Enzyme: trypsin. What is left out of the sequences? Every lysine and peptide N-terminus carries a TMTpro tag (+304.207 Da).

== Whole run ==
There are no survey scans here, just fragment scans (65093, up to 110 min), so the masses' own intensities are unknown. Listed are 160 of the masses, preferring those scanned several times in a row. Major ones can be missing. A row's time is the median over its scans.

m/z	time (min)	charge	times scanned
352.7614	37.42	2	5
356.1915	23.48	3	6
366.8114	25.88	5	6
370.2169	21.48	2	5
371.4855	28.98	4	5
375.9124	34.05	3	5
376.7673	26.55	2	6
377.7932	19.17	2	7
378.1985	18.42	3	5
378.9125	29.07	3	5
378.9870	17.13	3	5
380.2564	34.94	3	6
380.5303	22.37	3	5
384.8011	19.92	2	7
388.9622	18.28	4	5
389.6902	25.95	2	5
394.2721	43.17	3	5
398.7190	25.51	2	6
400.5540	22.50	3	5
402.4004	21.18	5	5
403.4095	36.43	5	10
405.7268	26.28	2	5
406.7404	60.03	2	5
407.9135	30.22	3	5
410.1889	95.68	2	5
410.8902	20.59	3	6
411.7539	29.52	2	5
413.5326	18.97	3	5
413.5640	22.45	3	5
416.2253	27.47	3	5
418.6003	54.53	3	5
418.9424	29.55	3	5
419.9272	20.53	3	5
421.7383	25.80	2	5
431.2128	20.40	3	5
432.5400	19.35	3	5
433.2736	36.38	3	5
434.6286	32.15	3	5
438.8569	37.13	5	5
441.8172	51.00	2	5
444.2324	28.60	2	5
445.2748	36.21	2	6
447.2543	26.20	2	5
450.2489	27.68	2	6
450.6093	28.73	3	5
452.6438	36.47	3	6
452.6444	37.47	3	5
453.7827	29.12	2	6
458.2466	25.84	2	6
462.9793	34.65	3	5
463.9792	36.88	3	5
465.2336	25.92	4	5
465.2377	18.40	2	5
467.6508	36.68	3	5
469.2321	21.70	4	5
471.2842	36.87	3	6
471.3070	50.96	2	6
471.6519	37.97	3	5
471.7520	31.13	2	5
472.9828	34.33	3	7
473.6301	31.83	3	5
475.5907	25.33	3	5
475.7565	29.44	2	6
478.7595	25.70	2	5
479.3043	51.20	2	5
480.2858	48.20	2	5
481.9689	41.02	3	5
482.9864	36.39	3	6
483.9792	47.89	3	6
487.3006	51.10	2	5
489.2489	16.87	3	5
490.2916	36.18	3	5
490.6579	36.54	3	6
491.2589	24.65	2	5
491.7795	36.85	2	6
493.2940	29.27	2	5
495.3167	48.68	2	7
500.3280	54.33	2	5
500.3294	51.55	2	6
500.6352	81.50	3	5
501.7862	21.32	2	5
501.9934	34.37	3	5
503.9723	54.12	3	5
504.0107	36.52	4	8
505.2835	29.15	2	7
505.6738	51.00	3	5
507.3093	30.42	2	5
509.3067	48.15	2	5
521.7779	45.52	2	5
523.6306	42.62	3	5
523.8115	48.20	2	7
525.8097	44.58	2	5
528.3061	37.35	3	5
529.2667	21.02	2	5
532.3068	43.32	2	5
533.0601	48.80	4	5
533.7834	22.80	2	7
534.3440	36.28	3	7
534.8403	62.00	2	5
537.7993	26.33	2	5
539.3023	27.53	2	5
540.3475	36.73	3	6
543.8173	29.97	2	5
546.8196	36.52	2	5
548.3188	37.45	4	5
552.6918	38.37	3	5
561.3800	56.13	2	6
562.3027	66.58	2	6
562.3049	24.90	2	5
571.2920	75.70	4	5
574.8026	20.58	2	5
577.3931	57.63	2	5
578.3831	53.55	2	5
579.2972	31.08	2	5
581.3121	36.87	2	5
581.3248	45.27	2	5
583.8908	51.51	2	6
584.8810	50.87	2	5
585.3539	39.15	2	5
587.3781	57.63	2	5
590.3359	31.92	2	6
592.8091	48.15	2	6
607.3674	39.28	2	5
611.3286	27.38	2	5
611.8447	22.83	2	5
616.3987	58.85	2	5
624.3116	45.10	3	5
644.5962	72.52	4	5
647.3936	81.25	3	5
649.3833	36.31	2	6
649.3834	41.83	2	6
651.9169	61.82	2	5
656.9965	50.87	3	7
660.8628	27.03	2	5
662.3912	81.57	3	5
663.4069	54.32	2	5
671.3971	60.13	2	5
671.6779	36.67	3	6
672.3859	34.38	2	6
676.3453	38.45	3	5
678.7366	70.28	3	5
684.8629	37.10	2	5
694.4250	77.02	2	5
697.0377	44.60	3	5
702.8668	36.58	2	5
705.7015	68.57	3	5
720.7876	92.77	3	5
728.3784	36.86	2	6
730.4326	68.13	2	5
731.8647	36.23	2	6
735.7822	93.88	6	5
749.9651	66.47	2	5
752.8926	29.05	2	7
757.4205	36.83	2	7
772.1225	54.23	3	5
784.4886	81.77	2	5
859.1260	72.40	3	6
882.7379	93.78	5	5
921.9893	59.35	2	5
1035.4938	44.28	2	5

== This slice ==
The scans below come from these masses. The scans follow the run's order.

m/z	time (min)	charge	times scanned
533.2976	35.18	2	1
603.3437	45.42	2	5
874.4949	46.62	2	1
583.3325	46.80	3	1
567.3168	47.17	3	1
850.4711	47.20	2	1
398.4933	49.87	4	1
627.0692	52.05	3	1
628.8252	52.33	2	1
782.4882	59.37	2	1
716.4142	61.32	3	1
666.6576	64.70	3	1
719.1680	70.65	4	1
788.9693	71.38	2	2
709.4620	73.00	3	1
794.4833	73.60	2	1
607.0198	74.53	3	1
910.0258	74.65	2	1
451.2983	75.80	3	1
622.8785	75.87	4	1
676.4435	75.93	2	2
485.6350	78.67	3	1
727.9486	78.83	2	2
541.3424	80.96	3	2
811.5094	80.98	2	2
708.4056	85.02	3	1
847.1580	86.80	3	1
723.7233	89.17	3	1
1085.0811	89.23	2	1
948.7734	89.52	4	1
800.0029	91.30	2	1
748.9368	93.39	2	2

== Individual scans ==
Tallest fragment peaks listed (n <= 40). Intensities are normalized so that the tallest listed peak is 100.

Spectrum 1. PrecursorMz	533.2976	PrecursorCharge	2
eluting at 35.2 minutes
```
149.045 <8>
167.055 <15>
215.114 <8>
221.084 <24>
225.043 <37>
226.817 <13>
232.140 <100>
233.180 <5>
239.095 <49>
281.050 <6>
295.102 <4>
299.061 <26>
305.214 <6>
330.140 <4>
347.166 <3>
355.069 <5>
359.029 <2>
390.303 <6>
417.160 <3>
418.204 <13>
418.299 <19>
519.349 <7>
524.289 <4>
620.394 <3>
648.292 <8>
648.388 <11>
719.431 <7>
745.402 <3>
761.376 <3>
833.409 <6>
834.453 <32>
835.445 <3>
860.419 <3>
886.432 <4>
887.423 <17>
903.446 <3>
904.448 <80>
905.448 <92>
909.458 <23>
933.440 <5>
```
Ion assignments:
232.140 → y2+
834.453 → b5+
418.299 → b1+
418.204 → y4+
648.388 → b3+
215.114 → y2-NH3+
648.292 → y6+
719.431 → b4+
519.349 → b2+
390.303 → a1+
305.214 → intact tag
524.289 → p-H2O++
330.140 → y3-NH3+
347.166 → y3+
417.160 → TEAD internal
620.394 → a3+
Likeliest peptide: ITEADGR (confident, 99%)

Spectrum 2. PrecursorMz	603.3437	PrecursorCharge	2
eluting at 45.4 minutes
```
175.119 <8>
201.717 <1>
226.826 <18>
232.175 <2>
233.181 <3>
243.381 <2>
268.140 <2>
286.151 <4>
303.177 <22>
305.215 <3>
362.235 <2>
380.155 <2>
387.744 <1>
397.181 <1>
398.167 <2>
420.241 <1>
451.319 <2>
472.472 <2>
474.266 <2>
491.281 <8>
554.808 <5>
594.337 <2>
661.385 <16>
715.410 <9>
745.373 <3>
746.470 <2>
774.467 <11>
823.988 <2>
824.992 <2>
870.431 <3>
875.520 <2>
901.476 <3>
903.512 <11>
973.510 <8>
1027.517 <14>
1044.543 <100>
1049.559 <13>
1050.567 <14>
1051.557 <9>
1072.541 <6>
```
Ion assignments:
303.177 → y2+
661.385 → b4+
903.512 → b6+
774.467 → b5+
715.410 → y6+
175.119 → y1+
491.281 → b2+
286.151 → y2-NH3+
305.215 → intact tag
875.520 → a6+
362.235 → b1+
594.337 → p-H2O++
746.470 → a5+
Likeliest peptide: GQ[Deamidated]IGLEQR (confident, 99%)

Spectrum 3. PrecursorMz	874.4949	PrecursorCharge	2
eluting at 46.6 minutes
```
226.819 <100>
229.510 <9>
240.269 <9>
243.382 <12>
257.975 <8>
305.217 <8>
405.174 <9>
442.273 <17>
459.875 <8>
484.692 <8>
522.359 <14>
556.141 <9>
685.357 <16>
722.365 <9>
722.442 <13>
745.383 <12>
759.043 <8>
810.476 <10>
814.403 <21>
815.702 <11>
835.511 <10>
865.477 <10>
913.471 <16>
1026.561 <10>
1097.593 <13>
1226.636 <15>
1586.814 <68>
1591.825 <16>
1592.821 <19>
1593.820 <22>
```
Ion assignments:
814.403 → b4+
442.273 → b1+
685.357 → b3+
913.471 → b5+
1226.636 → b8+
522.359 → y2+
1097.593 → b7+
722.442 → y4+
1026.561 → b6+
835.511 → y5+
305.217 → intact tag
Likeliest peptide: HQDEVLAEAK (confident, 99%)

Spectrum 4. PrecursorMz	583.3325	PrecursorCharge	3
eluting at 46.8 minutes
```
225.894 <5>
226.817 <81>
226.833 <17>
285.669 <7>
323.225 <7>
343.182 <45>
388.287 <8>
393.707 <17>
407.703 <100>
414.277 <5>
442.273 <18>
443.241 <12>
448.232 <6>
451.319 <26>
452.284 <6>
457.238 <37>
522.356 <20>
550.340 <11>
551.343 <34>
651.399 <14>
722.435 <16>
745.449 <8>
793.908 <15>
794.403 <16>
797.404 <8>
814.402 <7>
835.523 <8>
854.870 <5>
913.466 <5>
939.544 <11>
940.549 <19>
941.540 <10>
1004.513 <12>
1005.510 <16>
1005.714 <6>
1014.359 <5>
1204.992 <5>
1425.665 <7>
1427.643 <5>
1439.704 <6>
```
Same neutral mass as scan 3, at another charge and at about the same time. Shared peaks include that scan's b1+, b4+, b5+, y2+, y4+ and y5+.
Ion assignments:
407.703 → b4++
343.182 → b3++
457.238 → b5++
451.319 → y1+
522.356 → y2+
442.273 → b1+
722.435 → y4+
651.399 → y3+
835.523 → y5+
285.669 → b2++
814.402 → b4+
448.232 → b5-H2O++
913.466 → b5+
414.277 → a1+
Likeliest peptide: HQDEVLAEAK (confident, 99%)

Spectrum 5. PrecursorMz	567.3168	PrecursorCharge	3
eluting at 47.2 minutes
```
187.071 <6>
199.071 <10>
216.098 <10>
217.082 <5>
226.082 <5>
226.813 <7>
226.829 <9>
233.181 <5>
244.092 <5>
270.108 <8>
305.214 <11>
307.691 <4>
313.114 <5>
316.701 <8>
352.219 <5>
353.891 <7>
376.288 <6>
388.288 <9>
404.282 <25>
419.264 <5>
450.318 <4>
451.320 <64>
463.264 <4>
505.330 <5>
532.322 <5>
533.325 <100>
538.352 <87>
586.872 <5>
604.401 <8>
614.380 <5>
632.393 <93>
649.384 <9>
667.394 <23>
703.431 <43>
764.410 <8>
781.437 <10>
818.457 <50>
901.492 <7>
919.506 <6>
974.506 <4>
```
Ion assignments:
533.325 → b2+
632.393 → b3+
538.352 → y2+
451.320 → y1+
818.457 → b5+
703.431 → b4+
404.282 → b1+
667.394 → y3+
305.214 → intact tag
781.437 → y4+
216.098 → TN internal
199.071 → DT-H2O internal
649.384 → y3-H2O+
764.410 → y4-NH3+
604.401 → a3+
901.492 → b6-H2O+
919.506 → b6+
187.071 → AD internal
376.288 → a1+
244.092 → NE internal
505.330 → a2+
614.380 → b3-H2O+
226.082 → NE-H2O internal
217.082 → DT internal
Likeliest peptide: VEVADTNESK (confident, 99%)

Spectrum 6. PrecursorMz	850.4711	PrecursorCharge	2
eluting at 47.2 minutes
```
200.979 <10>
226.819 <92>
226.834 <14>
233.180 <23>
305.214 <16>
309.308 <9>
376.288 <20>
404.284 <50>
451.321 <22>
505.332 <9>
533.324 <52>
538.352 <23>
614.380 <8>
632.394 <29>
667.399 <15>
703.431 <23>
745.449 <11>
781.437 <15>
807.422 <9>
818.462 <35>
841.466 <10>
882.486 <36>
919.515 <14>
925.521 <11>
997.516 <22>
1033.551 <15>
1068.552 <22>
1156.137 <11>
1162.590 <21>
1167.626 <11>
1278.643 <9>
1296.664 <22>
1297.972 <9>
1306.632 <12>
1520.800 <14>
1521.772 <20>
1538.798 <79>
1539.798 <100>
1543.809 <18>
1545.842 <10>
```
The same neutral mass as scan 5, in a different charge state and at about the same time. Shared peaks include that scan's b3+, b4+, b5+, b6+, y1+, y2+, y3+ and y4+.
Ion assignments:
533.324 → b2+
404.284 → b1+
882.486 → y5+
818.462 → b5+
632.394 → b3+
538.352 → y2+
703.431 → b4+
1296.664 → y9+
997.516 → y6+
1068.552 → y7+
451.321 → y1+
1162.590 → b8+
376.288 → a1+
305.214 → intact tag
1033.551 → b7+
781.437 → y4+
667.399 → y3+
919.515 → b6+
1167.626 → y8+
841.466 → p-H2O++
1278.643 → y9-H2O+
505.332 → a2+
614.380 → b3-H2O+
Likeliest peptide: VEVADTNESK (confident, 99%)

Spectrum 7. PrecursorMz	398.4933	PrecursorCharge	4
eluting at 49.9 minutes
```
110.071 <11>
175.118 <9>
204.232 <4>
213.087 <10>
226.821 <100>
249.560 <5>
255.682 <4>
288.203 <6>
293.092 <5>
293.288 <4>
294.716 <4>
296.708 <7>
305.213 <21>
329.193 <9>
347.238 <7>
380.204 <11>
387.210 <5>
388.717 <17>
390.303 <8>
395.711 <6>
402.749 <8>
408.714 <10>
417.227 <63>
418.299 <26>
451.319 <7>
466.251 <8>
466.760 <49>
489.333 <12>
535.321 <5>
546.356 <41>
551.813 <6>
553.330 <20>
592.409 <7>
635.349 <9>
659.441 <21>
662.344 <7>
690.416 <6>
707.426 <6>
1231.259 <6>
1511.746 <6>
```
Ion assignments:
417.227 → y8++
466.760 → y9++
546.356 → b3+
418.299 → b1+
305.213 → intact tag
659.441 → b4+
388.717 → y7++
489.333 → b2+
110.071 → imm(H)
380.204 → y7-NH3++
408.714 → y8-NH3++
175.118 → y1+
329.193 → y3+
390.303 → a1+
466.251 → y4+
662.344 → y6-NH3+
551.813 → y11++
Likeliest peptide: LAGLVGPGRHPGR (confident, 99%)

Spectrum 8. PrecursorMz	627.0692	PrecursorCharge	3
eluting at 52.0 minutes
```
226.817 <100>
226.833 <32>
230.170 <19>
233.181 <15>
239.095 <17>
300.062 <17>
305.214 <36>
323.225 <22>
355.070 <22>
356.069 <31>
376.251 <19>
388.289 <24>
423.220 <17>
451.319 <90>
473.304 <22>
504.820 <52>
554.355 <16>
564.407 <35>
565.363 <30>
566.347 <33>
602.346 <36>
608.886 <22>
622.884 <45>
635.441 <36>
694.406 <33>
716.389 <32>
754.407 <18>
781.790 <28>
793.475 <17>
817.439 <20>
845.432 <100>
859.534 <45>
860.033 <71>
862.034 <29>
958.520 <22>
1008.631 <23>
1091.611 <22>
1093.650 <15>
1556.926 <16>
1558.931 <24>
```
Ion assignments:
451.319 → y1+
504.820 → b4++
622.884 → b6++
635.441 → y3+
305.214 → intact tag
564.407 → y2+
1008.631 → b4+
554.355 → b5++
Likeliest peptide: KGVDVHALK (confident, 99%)

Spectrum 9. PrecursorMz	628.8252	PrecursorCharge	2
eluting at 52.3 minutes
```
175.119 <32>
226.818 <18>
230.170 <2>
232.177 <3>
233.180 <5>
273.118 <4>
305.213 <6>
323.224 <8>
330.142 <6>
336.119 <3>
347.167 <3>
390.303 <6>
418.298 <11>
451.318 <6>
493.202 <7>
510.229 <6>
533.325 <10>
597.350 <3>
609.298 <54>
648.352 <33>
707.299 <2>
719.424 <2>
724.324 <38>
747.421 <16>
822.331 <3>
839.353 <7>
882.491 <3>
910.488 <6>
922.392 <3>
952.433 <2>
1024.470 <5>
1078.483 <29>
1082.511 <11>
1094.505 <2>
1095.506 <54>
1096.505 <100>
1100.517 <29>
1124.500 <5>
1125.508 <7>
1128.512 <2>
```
Ion assignments:
609.298 → y5+
724.324 → y6+
648.352 → b3+
175.119 → y1+
747.421 → b4+
418.298 → b1+
533.325 → b2+
493.202 → y4-NH3+
839.353 → y7+
390.303 → a1+
330.142 → y3-NH3+
305.213 → intact tag
910.488 → b5+
510.229 → y4+
273.118 → y2-NH3+
347.167 → y3+
822.331 → y7-NH3+
336.119 → YGD internal
882.491 → a5+
719.424 → a4+
707.299 → y6-NH3+
Likeliest peptide: LDDVYGDR (confident, 99%)

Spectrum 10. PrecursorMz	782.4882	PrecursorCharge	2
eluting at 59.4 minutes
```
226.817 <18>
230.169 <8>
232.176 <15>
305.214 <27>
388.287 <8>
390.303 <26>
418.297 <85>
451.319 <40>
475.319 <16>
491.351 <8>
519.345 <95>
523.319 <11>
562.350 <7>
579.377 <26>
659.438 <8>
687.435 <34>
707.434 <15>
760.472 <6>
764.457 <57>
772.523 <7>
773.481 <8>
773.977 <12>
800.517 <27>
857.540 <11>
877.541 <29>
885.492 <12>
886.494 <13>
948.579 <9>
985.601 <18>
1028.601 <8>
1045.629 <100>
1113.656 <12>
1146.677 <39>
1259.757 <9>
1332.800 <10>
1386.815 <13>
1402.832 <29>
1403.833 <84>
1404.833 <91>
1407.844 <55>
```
Ion assignments:
1045.629 → y7+
519.345 → b2+
418.297 → b1+
764.457 → y4+
451.319 → y1+
1146.677 → y8+
687.435 → b4+
877.541 → y5+
305.214 → intact tag
800.517 → b5+
390.303 → a1+
579.377 → y2+
985.601 → b7+
707.434 → y3+
773.977 → p-NH3++
1113.656 → b8+
857.540 → b6+
523.319 → y7++
948.579 → y6+
659.438 → a4+
773.481 → p-H2O++
491.351 → a2+
1028.601 → y7-NH3+
562.350 → y2-NH3+
772.523 → a5+
Likeliest peptide: LTPALGQQK (confident, 99%)

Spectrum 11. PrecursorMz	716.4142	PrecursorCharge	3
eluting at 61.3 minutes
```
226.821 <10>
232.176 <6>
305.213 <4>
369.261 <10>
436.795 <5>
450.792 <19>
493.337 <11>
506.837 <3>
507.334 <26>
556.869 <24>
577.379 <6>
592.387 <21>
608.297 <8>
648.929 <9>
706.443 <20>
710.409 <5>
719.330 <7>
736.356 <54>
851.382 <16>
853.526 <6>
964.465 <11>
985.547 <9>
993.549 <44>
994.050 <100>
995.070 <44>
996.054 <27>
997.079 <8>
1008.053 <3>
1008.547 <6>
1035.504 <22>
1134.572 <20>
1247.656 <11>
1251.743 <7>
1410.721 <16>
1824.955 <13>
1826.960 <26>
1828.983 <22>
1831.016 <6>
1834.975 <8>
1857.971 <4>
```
Ion assignments:
736.356 → y7+
507.334 → b3++
556.869 → b4++
1035.504 → y10+
592.387 → b5++
706.443 → b7++
1134.572 → y11+
450.792 → b2++
851.382 → y8+
1410.721 → y13+
964.465 → y9+
1247.656 → y12+
369.261 → b1++
648.929 → b6++
608.297 → y6+
719.330 → y7-NH3+
710.409 → p-H2O+++
305.213 → intact tag
Likeliest peptide: KYIVALDQGTTSSR (confident, 99%)

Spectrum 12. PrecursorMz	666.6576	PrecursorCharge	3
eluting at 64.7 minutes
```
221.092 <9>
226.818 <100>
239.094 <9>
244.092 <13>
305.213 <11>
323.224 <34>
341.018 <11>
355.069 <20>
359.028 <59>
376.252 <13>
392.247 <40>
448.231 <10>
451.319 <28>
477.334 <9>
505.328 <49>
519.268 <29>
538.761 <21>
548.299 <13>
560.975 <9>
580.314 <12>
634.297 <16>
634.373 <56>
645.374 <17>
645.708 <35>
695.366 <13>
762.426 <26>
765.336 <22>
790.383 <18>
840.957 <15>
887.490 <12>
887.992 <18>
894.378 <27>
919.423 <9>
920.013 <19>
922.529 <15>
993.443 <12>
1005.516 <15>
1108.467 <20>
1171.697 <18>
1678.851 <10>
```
Ion assignments:
634.373 → b3+
505.328 → b2+
392.247 → b1+
519.268 → y4+
894.378 → y7+
762.426 → b4+
765.336 → y6+
1108.467 → y9+
634.297 → y5+
1005.516 → b6+
993.443 → y8+
305.213 → intact tag
448.231 → y3+
477.334 → a2+
Likeliest peptide: SLEQQDVEMDAWSR (confident, 99%)

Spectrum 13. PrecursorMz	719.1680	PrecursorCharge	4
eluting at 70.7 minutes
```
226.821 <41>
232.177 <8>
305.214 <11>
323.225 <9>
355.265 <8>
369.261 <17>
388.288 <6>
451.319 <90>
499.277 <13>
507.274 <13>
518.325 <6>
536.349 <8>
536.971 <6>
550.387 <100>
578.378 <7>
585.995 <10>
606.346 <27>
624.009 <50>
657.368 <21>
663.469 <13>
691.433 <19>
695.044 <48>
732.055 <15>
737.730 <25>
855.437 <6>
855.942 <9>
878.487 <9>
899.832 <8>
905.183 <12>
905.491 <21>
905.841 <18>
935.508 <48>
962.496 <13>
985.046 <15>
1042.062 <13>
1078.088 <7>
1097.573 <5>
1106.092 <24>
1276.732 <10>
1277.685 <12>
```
Ion assignments:
550.387 → y2+
451.319 → y1+
624.009 → b11+++
935.508 → b11++
695.044 → b13+++
737.730 → b15+++
1106.092 → b15++
369.261 → b1++
985.046 → b12++
663.469 → y3+
1042.062 → b13++
499.277 → b8+++
305.214 → intact tag
1276.732 → b6-NH3+
585.995 → b10+++
878.487 → b10++
536.971 → b9+++
1097.573 → b15-NH3++
Likeliest peptide: KPGMDRSDLFNVNAGIVK (confident, 99%)

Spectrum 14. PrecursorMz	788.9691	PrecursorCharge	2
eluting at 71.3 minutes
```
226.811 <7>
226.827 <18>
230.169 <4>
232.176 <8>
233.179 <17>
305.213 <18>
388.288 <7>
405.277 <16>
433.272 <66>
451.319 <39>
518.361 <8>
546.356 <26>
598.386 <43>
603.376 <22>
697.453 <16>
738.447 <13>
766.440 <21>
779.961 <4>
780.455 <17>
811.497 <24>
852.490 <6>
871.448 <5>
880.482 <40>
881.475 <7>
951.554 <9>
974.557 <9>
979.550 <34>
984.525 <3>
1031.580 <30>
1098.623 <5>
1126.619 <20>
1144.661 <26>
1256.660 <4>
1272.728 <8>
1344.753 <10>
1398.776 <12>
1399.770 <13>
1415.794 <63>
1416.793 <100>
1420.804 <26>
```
Ion assignments:
433.272 → b1+
598.386 → y2+
880.482 → b5+
451.319 → y1+
979.550 → b6+
1031.580 → y6+
1144.661 → y7+
546.356 → b2+
811.497 → y4+
603.376 → b3+
766.440 → b4+
1126.619 → b7+
305.213 → intact tag
780.455 → p-NH3++
405.277 → a1+
697.453 → y3+
738.447 → a4+
951.554 → a6+
974.557 → y5+
518.361 → a2+
852.490 → a5+
1098.623 → a7+
779.961 → p-H2O++
Likeliest peptide: QLGYNVFK (confident, 99%)

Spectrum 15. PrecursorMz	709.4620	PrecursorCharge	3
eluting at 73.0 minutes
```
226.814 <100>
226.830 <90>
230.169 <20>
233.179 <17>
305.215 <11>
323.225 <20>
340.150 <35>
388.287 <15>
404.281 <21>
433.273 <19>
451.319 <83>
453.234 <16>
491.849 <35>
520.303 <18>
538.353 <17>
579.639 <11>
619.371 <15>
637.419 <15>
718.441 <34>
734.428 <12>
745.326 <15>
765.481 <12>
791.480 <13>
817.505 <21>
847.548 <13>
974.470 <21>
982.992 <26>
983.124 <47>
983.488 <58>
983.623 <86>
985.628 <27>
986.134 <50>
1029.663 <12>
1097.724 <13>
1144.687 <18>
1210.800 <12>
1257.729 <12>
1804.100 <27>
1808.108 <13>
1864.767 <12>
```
Ion assignments:
451.319 → y1+
491.849 → y3++
718.441 → b4+
817.505 → b5+
433.273 → b1+
1144.687 → b8+
520.303 → b2+
619.371 → b3+
847.548 → y10++
1097.724 → y4+
1029.663 → b7+
1210.800 → y5+
305.215 → intact tag
Likeliest peptide: QSVVVVLDVKK (confident, 99%)

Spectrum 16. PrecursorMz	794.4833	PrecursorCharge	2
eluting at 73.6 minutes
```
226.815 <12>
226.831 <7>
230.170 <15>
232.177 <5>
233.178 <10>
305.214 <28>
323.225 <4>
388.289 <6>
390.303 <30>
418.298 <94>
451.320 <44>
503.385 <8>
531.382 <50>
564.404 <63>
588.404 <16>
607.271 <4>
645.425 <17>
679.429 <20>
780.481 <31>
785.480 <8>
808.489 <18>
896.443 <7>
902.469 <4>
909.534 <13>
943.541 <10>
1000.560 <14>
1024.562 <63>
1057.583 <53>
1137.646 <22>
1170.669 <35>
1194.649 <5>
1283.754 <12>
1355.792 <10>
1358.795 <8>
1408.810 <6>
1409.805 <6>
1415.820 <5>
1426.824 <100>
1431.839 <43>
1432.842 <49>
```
Ion assignments:
418.298 → b1+
564.404 → y2+
1024.562 → b7+
1057.583 → y7+
531.382 → b2+
451.320 → y1+
1170.669 → y8+
780.481 → y4+
390.303 → a1+
305.214 → intact tag
1137.646 → b8+
679.429 → y3+
808.489 → b5+
645.425 → b4+
588.404 → b3+
1000.560 → y6+
909.534 → b6+
943.541 → y5+
785.480 → p-H2O++
503.385 → a2+
Likeliest peptide: LIGGYTDLK (confident, 99%)

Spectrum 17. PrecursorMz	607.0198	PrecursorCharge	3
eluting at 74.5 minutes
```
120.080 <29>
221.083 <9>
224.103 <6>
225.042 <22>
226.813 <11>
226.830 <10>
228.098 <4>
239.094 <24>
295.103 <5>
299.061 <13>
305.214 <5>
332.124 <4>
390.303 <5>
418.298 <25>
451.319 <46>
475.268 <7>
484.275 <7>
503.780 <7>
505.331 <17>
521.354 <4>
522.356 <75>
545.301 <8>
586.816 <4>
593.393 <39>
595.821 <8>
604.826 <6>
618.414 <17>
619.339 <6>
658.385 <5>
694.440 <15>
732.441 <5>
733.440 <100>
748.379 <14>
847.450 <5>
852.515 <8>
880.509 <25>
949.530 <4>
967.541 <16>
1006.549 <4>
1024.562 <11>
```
Ion assignments:
733.440 → b4+
522.356 → y2+
451.319 → y1+
593.393 → y3+
120.080 → imm(F)
418.298 → b1+
880.509 → b5+
618.414 → b3+
505.331 → b2+
967.541 → b6+
694.440 → y4+
1024.562 → b7+
852.515 → y6+
390.303 → a1+
305.214 → intact tag
1006.549 → b7-H2O+
949.530 → b6-H2O+
Likeliest peptide: ISLDFSGTTAAK (confident, 99%)
Likely co-fragmented peptide: AENEVQNALAAVER, charge 3, m/z 606.66; its peaks: y5+ 545.301, b3+ 619.339, y6+ 658.385, b4+ 748.379, b5+ 847.450

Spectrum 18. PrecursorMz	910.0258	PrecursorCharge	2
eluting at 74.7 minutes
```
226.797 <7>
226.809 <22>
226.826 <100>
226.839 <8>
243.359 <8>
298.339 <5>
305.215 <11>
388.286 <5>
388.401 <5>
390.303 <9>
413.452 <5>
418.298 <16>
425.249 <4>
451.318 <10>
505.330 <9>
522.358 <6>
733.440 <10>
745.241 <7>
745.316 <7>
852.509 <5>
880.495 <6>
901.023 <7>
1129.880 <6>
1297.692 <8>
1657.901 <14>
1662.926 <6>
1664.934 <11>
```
Same neutral mass as scan 17, in a different charge state and at about the same time. Shared peaks include that scan's b1+, b2+, b4+, y1+, y2+ and y6+.
Ion assignments:
418.298 → b1+
305.215 → intact tag
451.318 → y1+
733.440 → b4+
505.330 → b2+
390.303 → a1+
1297.692 → b10+
901.023 → p-H2O++
522.358 → y2+
852.509 → y6+
Likeliest peptide: ISLDFSGTTAAK (confident, 99%)

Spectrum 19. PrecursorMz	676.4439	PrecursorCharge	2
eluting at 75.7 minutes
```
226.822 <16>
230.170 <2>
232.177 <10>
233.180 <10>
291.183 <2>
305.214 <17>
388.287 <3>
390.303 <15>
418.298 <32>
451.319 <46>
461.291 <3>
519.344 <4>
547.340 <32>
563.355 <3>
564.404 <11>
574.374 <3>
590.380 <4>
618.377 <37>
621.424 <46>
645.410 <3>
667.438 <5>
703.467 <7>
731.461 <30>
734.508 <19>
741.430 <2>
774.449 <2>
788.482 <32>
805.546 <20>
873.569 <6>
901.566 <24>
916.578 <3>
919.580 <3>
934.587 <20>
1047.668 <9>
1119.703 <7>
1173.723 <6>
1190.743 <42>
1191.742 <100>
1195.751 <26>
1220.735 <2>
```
Ion assignments:
451.319 → y1+
621.424 → y3+
618.377 → b3+
788.482 → b5+
418.298 → b1+
547.340 → b2+
731.461 → b4+
901.566 → b6+
934.587 → y6+
805.546 → y5+
734.508 → y4+
305.214 → intact tag
390.303 → a1+
564.404 → y2+
703.467 → a4+
873.569 → a6+
667.438 → p-H2O++
590.380 → a3+
519.344 → a2+
916.578 → y6-H2O+
Likeliest peptide: LEALGIK (confident, 99%)

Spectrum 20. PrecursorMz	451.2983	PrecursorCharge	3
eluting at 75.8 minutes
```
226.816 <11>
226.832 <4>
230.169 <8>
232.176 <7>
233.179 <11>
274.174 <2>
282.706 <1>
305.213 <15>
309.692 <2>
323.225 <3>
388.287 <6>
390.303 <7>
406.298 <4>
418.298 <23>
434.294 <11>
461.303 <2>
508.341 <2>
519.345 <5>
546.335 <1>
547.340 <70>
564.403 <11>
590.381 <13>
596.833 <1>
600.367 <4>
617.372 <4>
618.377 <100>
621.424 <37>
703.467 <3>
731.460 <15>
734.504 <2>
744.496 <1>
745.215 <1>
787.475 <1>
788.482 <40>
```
The same neutral mass as scan 19, at another charge and at about the same time. The peaks in common include scan 19's b1+, b2+, b3+, b4+, b5+, y2+, y3+ and y4+.
Ion assignments:
618.377 → b3+
547.340 → b2+
788.482 → b5+
621.424 → y3+
418.298 → b1+
731.460 → b4+
305.213 → intact tag
590.381 → a3+
434.294 → y1-NH3+
564.403 → y2+
390.303 → a1+
519.345 → a2+
600.367 → b3-H2O+
703.467 → a4+
734.504 → y4+
282.706 → y2++
Likeliest peptide: LEALGIK (confident, 98%)

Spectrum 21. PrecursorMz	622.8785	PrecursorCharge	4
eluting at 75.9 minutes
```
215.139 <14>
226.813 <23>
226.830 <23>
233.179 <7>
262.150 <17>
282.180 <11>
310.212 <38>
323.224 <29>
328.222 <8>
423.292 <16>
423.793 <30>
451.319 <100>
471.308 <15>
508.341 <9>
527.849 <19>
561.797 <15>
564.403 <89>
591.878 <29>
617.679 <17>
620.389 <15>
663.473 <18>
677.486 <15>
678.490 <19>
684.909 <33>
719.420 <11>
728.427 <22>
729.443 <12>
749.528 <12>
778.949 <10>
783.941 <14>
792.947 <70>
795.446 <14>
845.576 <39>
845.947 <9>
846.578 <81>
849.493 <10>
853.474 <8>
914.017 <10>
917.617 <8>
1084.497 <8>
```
Ion assignments:
451.319 → y1+
564.403 → y2+
792.947 → b9++
684.909 → b7++
591.878 → b5++
728.427 → b8++
527.849 → b4++
663.473 → y3+
620.389 → b6++
471.308 → b3++
783.941 → b9-H2O++
719.420 → b8-H2O++
849.493 → b10++
Likeliest peptide: KGFLQGESEIQVLK (confident, 99%)

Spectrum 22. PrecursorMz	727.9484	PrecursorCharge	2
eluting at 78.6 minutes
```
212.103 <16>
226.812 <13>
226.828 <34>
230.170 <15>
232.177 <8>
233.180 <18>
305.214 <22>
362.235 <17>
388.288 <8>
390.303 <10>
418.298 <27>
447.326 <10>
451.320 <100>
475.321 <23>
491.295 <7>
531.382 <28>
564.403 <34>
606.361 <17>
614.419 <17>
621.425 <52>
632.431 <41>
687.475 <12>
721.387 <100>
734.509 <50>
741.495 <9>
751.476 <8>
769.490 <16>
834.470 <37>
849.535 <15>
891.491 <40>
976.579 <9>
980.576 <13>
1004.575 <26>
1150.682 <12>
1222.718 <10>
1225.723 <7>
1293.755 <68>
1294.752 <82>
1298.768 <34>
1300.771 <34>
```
Ion assignments:
721.387 → b4+
451.320 → y1+
621.425 → y3+
734.509 → y4+
891.491 → b6+
834.470 → b5+
564.403 → y2+
1004.575 → b7+
475.321 → b2+
305.214 → intact tag
606.361 → b3+
362.235 → b1+
849.535 → y5+
980.576 → y6+
447.326 → a2+
976.579 → a7+
Likeliest peptide: GLMDIGIK (confident, 99%)

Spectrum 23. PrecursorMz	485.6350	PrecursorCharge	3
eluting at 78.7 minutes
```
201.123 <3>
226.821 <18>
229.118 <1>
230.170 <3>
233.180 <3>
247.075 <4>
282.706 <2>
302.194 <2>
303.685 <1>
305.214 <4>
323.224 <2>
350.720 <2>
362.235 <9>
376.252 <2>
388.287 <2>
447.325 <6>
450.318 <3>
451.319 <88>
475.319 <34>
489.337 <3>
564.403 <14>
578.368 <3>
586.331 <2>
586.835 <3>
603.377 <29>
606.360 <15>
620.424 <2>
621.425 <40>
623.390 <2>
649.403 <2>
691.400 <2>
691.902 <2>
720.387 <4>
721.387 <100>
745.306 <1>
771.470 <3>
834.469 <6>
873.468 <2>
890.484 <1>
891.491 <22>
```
Same neutral mass as scan 22, at another charge and at about the same time. Recurring here: that scan's b2+, b3+, b4+, b5+, b6+, y1+, y2+ and y3+.
Ion assignments:
721.387 → b4+
451.319 → y1+
621.425 → y3+
475.319 → b2+
891.491 → b6+
606.360 → b3+
564.403 → y2+
362.235 → b1+
447.325 → a2+
834.469 → b5+
305.214 → intact tag
247.075 → MD internal
201.123 → DI-CO internal
578.368 → a3+
282.706 → y2++
229.118 → DI internal
Likeliest peptide: GLMDIGIK (confident, 99%)

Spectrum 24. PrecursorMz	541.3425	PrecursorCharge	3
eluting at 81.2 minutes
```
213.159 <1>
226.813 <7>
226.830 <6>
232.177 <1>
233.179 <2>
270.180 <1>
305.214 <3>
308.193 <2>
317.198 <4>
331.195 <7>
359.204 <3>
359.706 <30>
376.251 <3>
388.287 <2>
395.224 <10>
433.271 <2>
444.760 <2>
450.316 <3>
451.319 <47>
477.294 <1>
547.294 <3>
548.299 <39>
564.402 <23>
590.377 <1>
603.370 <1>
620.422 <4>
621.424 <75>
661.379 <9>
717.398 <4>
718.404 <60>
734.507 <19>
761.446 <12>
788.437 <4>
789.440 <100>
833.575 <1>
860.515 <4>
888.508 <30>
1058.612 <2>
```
Ion assignments:
789.440 → b6+
621.424 → y3+
718.404 → b5+
451.319 → y1+
548.299 → b3+
888.508 → b7+
564.402 → y2+
734.507 → y4+
761.446 → a6+
661.379 → b4+
860.515 → a7+
376.251 → b1+
305.214 → intact tag
433.271 → b2+
1058.612 → b9+
270.180 → VIG internal
833.575 → y5+
213.159 → VI internal
Likeliest peptide: AGDIGAVIGLK (confident, 99%)

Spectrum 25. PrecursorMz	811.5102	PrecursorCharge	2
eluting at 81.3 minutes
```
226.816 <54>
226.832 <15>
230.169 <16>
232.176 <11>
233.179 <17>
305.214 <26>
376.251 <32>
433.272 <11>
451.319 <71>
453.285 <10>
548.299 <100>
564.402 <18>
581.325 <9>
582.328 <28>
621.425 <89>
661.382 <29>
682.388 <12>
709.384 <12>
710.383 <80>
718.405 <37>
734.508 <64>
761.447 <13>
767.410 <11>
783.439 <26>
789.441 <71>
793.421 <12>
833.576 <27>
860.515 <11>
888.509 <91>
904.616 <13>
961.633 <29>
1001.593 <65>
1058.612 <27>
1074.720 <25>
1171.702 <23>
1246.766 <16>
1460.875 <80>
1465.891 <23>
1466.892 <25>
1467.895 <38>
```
Same neutral mass as scan 24, at another charge and at about the same time. The peaks in common include that scan's b6+, b7+, b9+, y1+, y2+, y3+, y4+ and y5+.
Ion assignments:
548.299 → b3+
888.509 → b7+
621.425 → y3+
789.441 → b6+
451.319 → y1+
1001.593 → b8+
734.508 → y4+
718.405 → b5+
376.251 → b1+
961.633 → y7+
661.382 → b4+
833.576 → y5+
1058.612 → b9+
305.214 → intact tag
1074.720 → y8+
1171.702 → b10+
564.402 → y2+
1246.766 → y10+
904.616 → y6+
761.447 → a6+
860.515 → a7+
433.272 → b2+
Likeliest peptide: AGDIGAVIGLK (confident, 99%)

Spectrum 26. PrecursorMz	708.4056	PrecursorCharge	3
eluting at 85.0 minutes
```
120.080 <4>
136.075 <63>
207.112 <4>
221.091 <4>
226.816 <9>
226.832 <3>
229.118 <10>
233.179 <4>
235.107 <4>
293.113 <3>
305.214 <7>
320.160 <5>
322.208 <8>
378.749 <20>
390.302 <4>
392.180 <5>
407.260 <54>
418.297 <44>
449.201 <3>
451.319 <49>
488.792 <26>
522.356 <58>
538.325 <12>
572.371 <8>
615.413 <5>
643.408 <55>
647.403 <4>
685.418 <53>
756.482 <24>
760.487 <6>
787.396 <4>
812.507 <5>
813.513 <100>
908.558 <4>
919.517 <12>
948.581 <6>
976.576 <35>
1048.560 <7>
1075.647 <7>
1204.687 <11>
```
Ion assignments:
813.513 → b6+
136.075 → imm(Y)
522.356 → y2+
643.408 → b4+
685.418 → y3+
451.319 → y1+
418.297 → b1+
976.576 → b7+
919.517 → y5+
1204.687 → b9+
229.118 → VE internal
572.371 → b3+
1048.560 → y6+
305.214 → intact tag
1075.647 → b8+
948.581 → a7+
392.180 → YVE internal
320.160 → GYV internal
615.413 → a4+
207.112 → YA-CO internal
235.107 → YA internal
390.302 → a1+
221.091 → GY internal
293.113 → EY internal
449.201 → GYVE internal
Likeliest peptide: LPGAIGYVEYAYAK (confident, 99%)

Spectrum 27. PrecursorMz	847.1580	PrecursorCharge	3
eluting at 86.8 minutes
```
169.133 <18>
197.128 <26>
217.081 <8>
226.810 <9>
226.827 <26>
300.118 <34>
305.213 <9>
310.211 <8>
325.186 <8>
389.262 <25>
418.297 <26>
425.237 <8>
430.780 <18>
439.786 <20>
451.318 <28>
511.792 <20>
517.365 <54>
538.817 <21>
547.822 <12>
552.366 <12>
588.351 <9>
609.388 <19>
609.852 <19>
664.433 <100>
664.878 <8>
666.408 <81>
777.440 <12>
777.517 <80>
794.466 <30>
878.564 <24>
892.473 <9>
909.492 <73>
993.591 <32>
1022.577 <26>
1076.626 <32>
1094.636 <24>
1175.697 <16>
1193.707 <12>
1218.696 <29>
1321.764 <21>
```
Ion assignments:
664.433 → b3+
666.408 → y4+
777.517 → b4+
909.492 → y6+
517.365 → b2+
993.591 → b6+
1076.626 → b7-H2O+
794.466 → y5+
1218.696 → y9+
451.318 → y1+
197.128 → PV internal
1022.577 → y7+
418.297 → b1+
878.564 → b5+
1094.636 → b7+
1321.764 → b9+
511.792 → y7++
609.852 → y9++
609.388 → y3+
169.133 → PV-CO internal
1175.697 → b8-H2O+
1193.707 → b8+
552.366 → y2+
777.440 → y5-NH3+
892.473 → y6-NH3+
305.213 → intact tag
325.186 → VQP internal
664.878 → y10-H2O++
425.237 → PVIN[Deamidated] internal
310.211 → PVI internal
217.081 → TD internal
Likeliest peptide: LVFITDTVQPVIN[Deamidated]QGGTK (probable, 95%)

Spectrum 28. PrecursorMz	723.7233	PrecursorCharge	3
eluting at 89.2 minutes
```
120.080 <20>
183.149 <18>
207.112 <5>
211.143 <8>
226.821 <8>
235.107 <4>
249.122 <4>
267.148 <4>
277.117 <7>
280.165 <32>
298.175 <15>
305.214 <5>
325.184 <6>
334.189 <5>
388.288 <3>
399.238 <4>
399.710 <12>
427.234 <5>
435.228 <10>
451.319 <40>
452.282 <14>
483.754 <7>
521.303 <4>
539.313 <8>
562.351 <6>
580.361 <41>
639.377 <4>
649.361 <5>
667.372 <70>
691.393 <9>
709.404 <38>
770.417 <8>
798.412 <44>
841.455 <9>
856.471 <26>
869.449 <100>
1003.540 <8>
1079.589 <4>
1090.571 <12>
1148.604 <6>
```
Ion assignments:
869.449 → b5+
667.372 → b3+
798.412 → b4+
580.361 → y2+
451.319 → y1+
709.404 → y3+
280.165 → PIS-H2O internal
856.471 → y4+
120.080 → imm(F)
183.149 → PI-CO internal
298.175 → PIS internal
452.282 → b1+
1090.571 → y6+
691.393 → y3-H2O+
841.455 → a5+
1003.540 → y5+
211.143 → PI internal
539.313 → b2+
770.417 → a4+
277.117 → FE internal
562.351 → y2-H2O+
1148.604 → b8-H2O+
305.214 → intact tag
649.361 → b3-H2O+
207.112 → SF-CO internal
235.107 → SF internal
249.122 → FE-CO internal
639.377 → a3+
521.303 → b2-H2O+
1079.589 → b7+
Likeliest peptide: FSQMAPISFFEEK (confident, 99%)

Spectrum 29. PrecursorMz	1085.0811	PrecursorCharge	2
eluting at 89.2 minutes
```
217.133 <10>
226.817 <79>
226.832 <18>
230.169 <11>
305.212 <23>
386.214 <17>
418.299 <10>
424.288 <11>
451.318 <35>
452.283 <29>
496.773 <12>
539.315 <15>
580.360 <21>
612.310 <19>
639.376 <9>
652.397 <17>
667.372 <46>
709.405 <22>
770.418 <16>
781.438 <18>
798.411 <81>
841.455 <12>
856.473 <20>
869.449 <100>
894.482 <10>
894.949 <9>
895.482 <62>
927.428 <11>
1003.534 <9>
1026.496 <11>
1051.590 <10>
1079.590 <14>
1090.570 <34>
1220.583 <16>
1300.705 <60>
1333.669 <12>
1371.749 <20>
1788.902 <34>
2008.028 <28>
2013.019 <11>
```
The same neutral mass as scan 28, at another charge and at about the same time. Recurring here: scan 28's b5+, b7+, y1+, y2+, y3+, y4+, y5+ and y6+.
Ion assignments:
869.449 → b5+
798.411 → b4+
1300.705 → y8+
667.372 → b3+
451.318 → y1+
1090.570 → y6+
452.283 → b1+
305.212 → intact tag
709.405 → y3+
580.360 → y2+
1371.749 → y9+
856.473 → y4+
770.418 → a4+
539.315 → b2+
1079.590 → b7+
841.455 → a5+
424.288 → a1+
1051.590 → a7+
639.376 → a3+
1003.534 → y5+
Likeliest peptide: FSQMAPISFFEEK (confident, 99%)
Likely co-fragmented peptide: IYAENPFLGGVPSTGLLGHVEWPEGPGR, charge 3, m/z 1085.24; its peaks: y4+ 386.214, y6+ 612.310, b3+ 652.397, b4+ 781.438, b5+ 895.482, y8+ 927.428, y9+ 1026.496, y11+ 1220.583, y12+ 1333.669, y17+ 1788.902

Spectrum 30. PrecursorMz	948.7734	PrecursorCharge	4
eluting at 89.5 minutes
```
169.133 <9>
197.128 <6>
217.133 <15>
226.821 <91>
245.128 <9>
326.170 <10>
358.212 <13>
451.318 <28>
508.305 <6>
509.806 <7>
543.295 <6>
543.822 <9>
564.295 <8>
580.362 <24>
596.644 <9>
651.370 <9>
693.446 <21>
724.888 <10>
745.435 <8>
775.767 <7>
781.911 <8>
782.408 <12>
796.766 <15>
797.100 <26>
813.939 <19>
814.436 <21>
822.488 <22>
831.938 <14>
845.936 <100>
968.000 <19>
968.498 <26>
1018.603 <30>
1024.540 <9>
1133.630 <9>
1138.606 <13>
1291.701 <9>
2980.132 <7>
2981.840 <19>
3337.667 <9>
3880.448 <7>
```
Ion assignments:
845.936 → b11++
1018.603 → y6+
451.318 → y1+
968.498 → b13++ iso1
580.362 → y2+
822.488 → y4+
693.446 → y3+
968.000 → b13++
217.133 → PF-CO internal
358.212 → PFI internal
782.408 → b10++ iso1
326.170 → PVE internal
724.888 → b8++
1133.630 → y7+
169.133 → PV-CO internal
245.128 → PF internal
1024.540 → b14++
543.822 → b4++
651.370 → b7++
1291.701 → y9+
781.911 → b10++
509.806 → y6++
508.305 → b3++
197.128 → PV internal
Likeliest peptide: KYDATGGM[Oxidation]GGQPFILNIISADPVELEK (confident, 99%)

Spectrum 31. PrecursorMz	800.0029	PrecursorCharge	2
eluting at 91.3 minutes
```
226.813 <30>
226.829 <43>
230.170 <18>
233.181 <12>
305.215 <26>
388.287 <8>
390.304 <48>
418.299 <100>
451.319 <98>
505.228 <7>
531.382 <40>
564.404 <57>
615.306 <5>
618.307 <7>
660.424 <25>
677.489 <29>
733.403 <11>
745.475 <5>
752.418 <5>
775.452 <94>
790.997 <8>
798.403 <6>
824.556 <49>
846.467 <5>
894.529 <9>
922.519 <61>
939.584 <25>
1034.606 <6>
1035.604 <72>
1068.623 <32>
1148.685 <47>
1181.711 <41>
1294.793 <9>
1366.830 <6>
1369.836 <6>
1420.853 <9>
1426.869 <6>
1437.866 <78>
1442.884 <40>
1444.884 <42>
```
Ion assignments:
418.299 → b1+
451.319 → y1+
775.452 → b4+
1035.604 → b6+
922.519 → b5+
564.404 → y2+
824.556 → y4+
390.304 → a1+
1148.685 → b7+
1181.711 → y7+
531.382 → b2+
1068.623 → y6+
677.489 → y3+
305.215 → intact tag
660.424 → b3+
939.584 → y5+
894.529 → a5+
790.997 → p-H2O++
505.228 → IEDF internal
Likeliest peptide: IIEDFLLK (confident, 99%)

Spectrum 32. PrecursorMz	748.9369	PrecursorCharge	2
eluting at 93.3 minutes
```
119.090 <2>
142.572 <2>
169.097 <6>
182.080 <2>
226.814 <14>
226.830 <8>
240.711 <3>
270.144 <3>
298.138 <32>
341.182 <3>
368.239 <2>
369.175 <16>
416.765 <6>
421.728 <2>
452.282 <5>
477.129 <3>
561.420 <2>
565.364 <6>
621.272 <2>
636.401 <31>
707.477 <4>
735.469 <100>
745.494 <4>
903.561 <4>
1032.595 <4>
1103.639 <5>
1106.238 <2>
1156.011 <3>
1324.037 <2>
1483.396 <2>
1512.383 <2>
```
Ion assignments:
735.469 → b4+
298.138 → PAE internal
636.401 → b3+
369.175 → PAEA internal
169.097 → PA internal
565.364 → b2+
1103.639 → b8+
452.282 → b1+
903.561 → b6+
707.477 → a4+
1032.595 → b7+
182.080 → y1+
Likeliest peptide: FLAVPAEALVY (confident, 99%)

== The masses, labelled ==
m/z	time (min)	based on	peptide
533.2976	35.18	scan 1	ITEADGR
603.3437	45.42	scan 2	GQ[Deamidated]IGLEQR
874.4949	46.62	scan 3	HQDEVLAEAK
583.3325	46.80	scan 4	HQDEVLAEAK
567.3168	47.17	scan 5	VEVADTNESK
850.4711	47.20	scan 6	VEVADTNESK
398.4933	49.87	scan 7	LAGLVGPGRHPGR
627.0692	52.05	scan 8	KGVDVHALK
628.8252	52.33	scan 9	LDDVYGDR
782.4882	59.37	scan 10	LTPALGQQK
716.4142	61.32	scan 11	KYIVALDQGTTSSR
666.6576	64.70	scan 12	SLEQQDVEMDAWSR
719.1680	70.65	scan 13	KPGMDRSDLFNVNAGIVK
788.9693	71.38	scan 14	QLGYNVFK
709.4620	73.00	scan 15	QSVVVVLDVKK
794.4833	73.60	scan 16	LIGGYTDLK
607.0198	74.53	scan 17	ISLDFSGTTAAK
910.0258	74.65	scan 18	ISLDFSGTTAAK
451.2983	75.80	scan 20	LEALGIK
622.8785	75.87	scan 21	KGFLQGESEIQVLK
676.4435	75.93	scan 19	LEALGIK
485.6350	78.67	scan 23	GLMDIGIK
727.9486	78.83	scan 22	GLMDIGIK
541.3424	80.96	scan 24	AGDIGAVIGLK
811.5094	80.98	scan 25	AGDIGAVIGLK
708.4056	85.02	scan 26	LPGAIGYVEYAYAK
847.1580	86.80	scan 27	LVFITDTVQPVIN[Deamidated]QGGTK
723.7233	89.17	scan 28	FSQMAPISFFEEK
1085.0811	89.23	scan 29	FSQMAPISFFEEK
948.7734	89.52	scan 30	KYDATGGM[Oxidation]GGQPFILNIISADPVELEK
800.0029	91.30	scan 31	IIEDFLLK
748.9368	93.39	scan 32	FLAVPAEALVY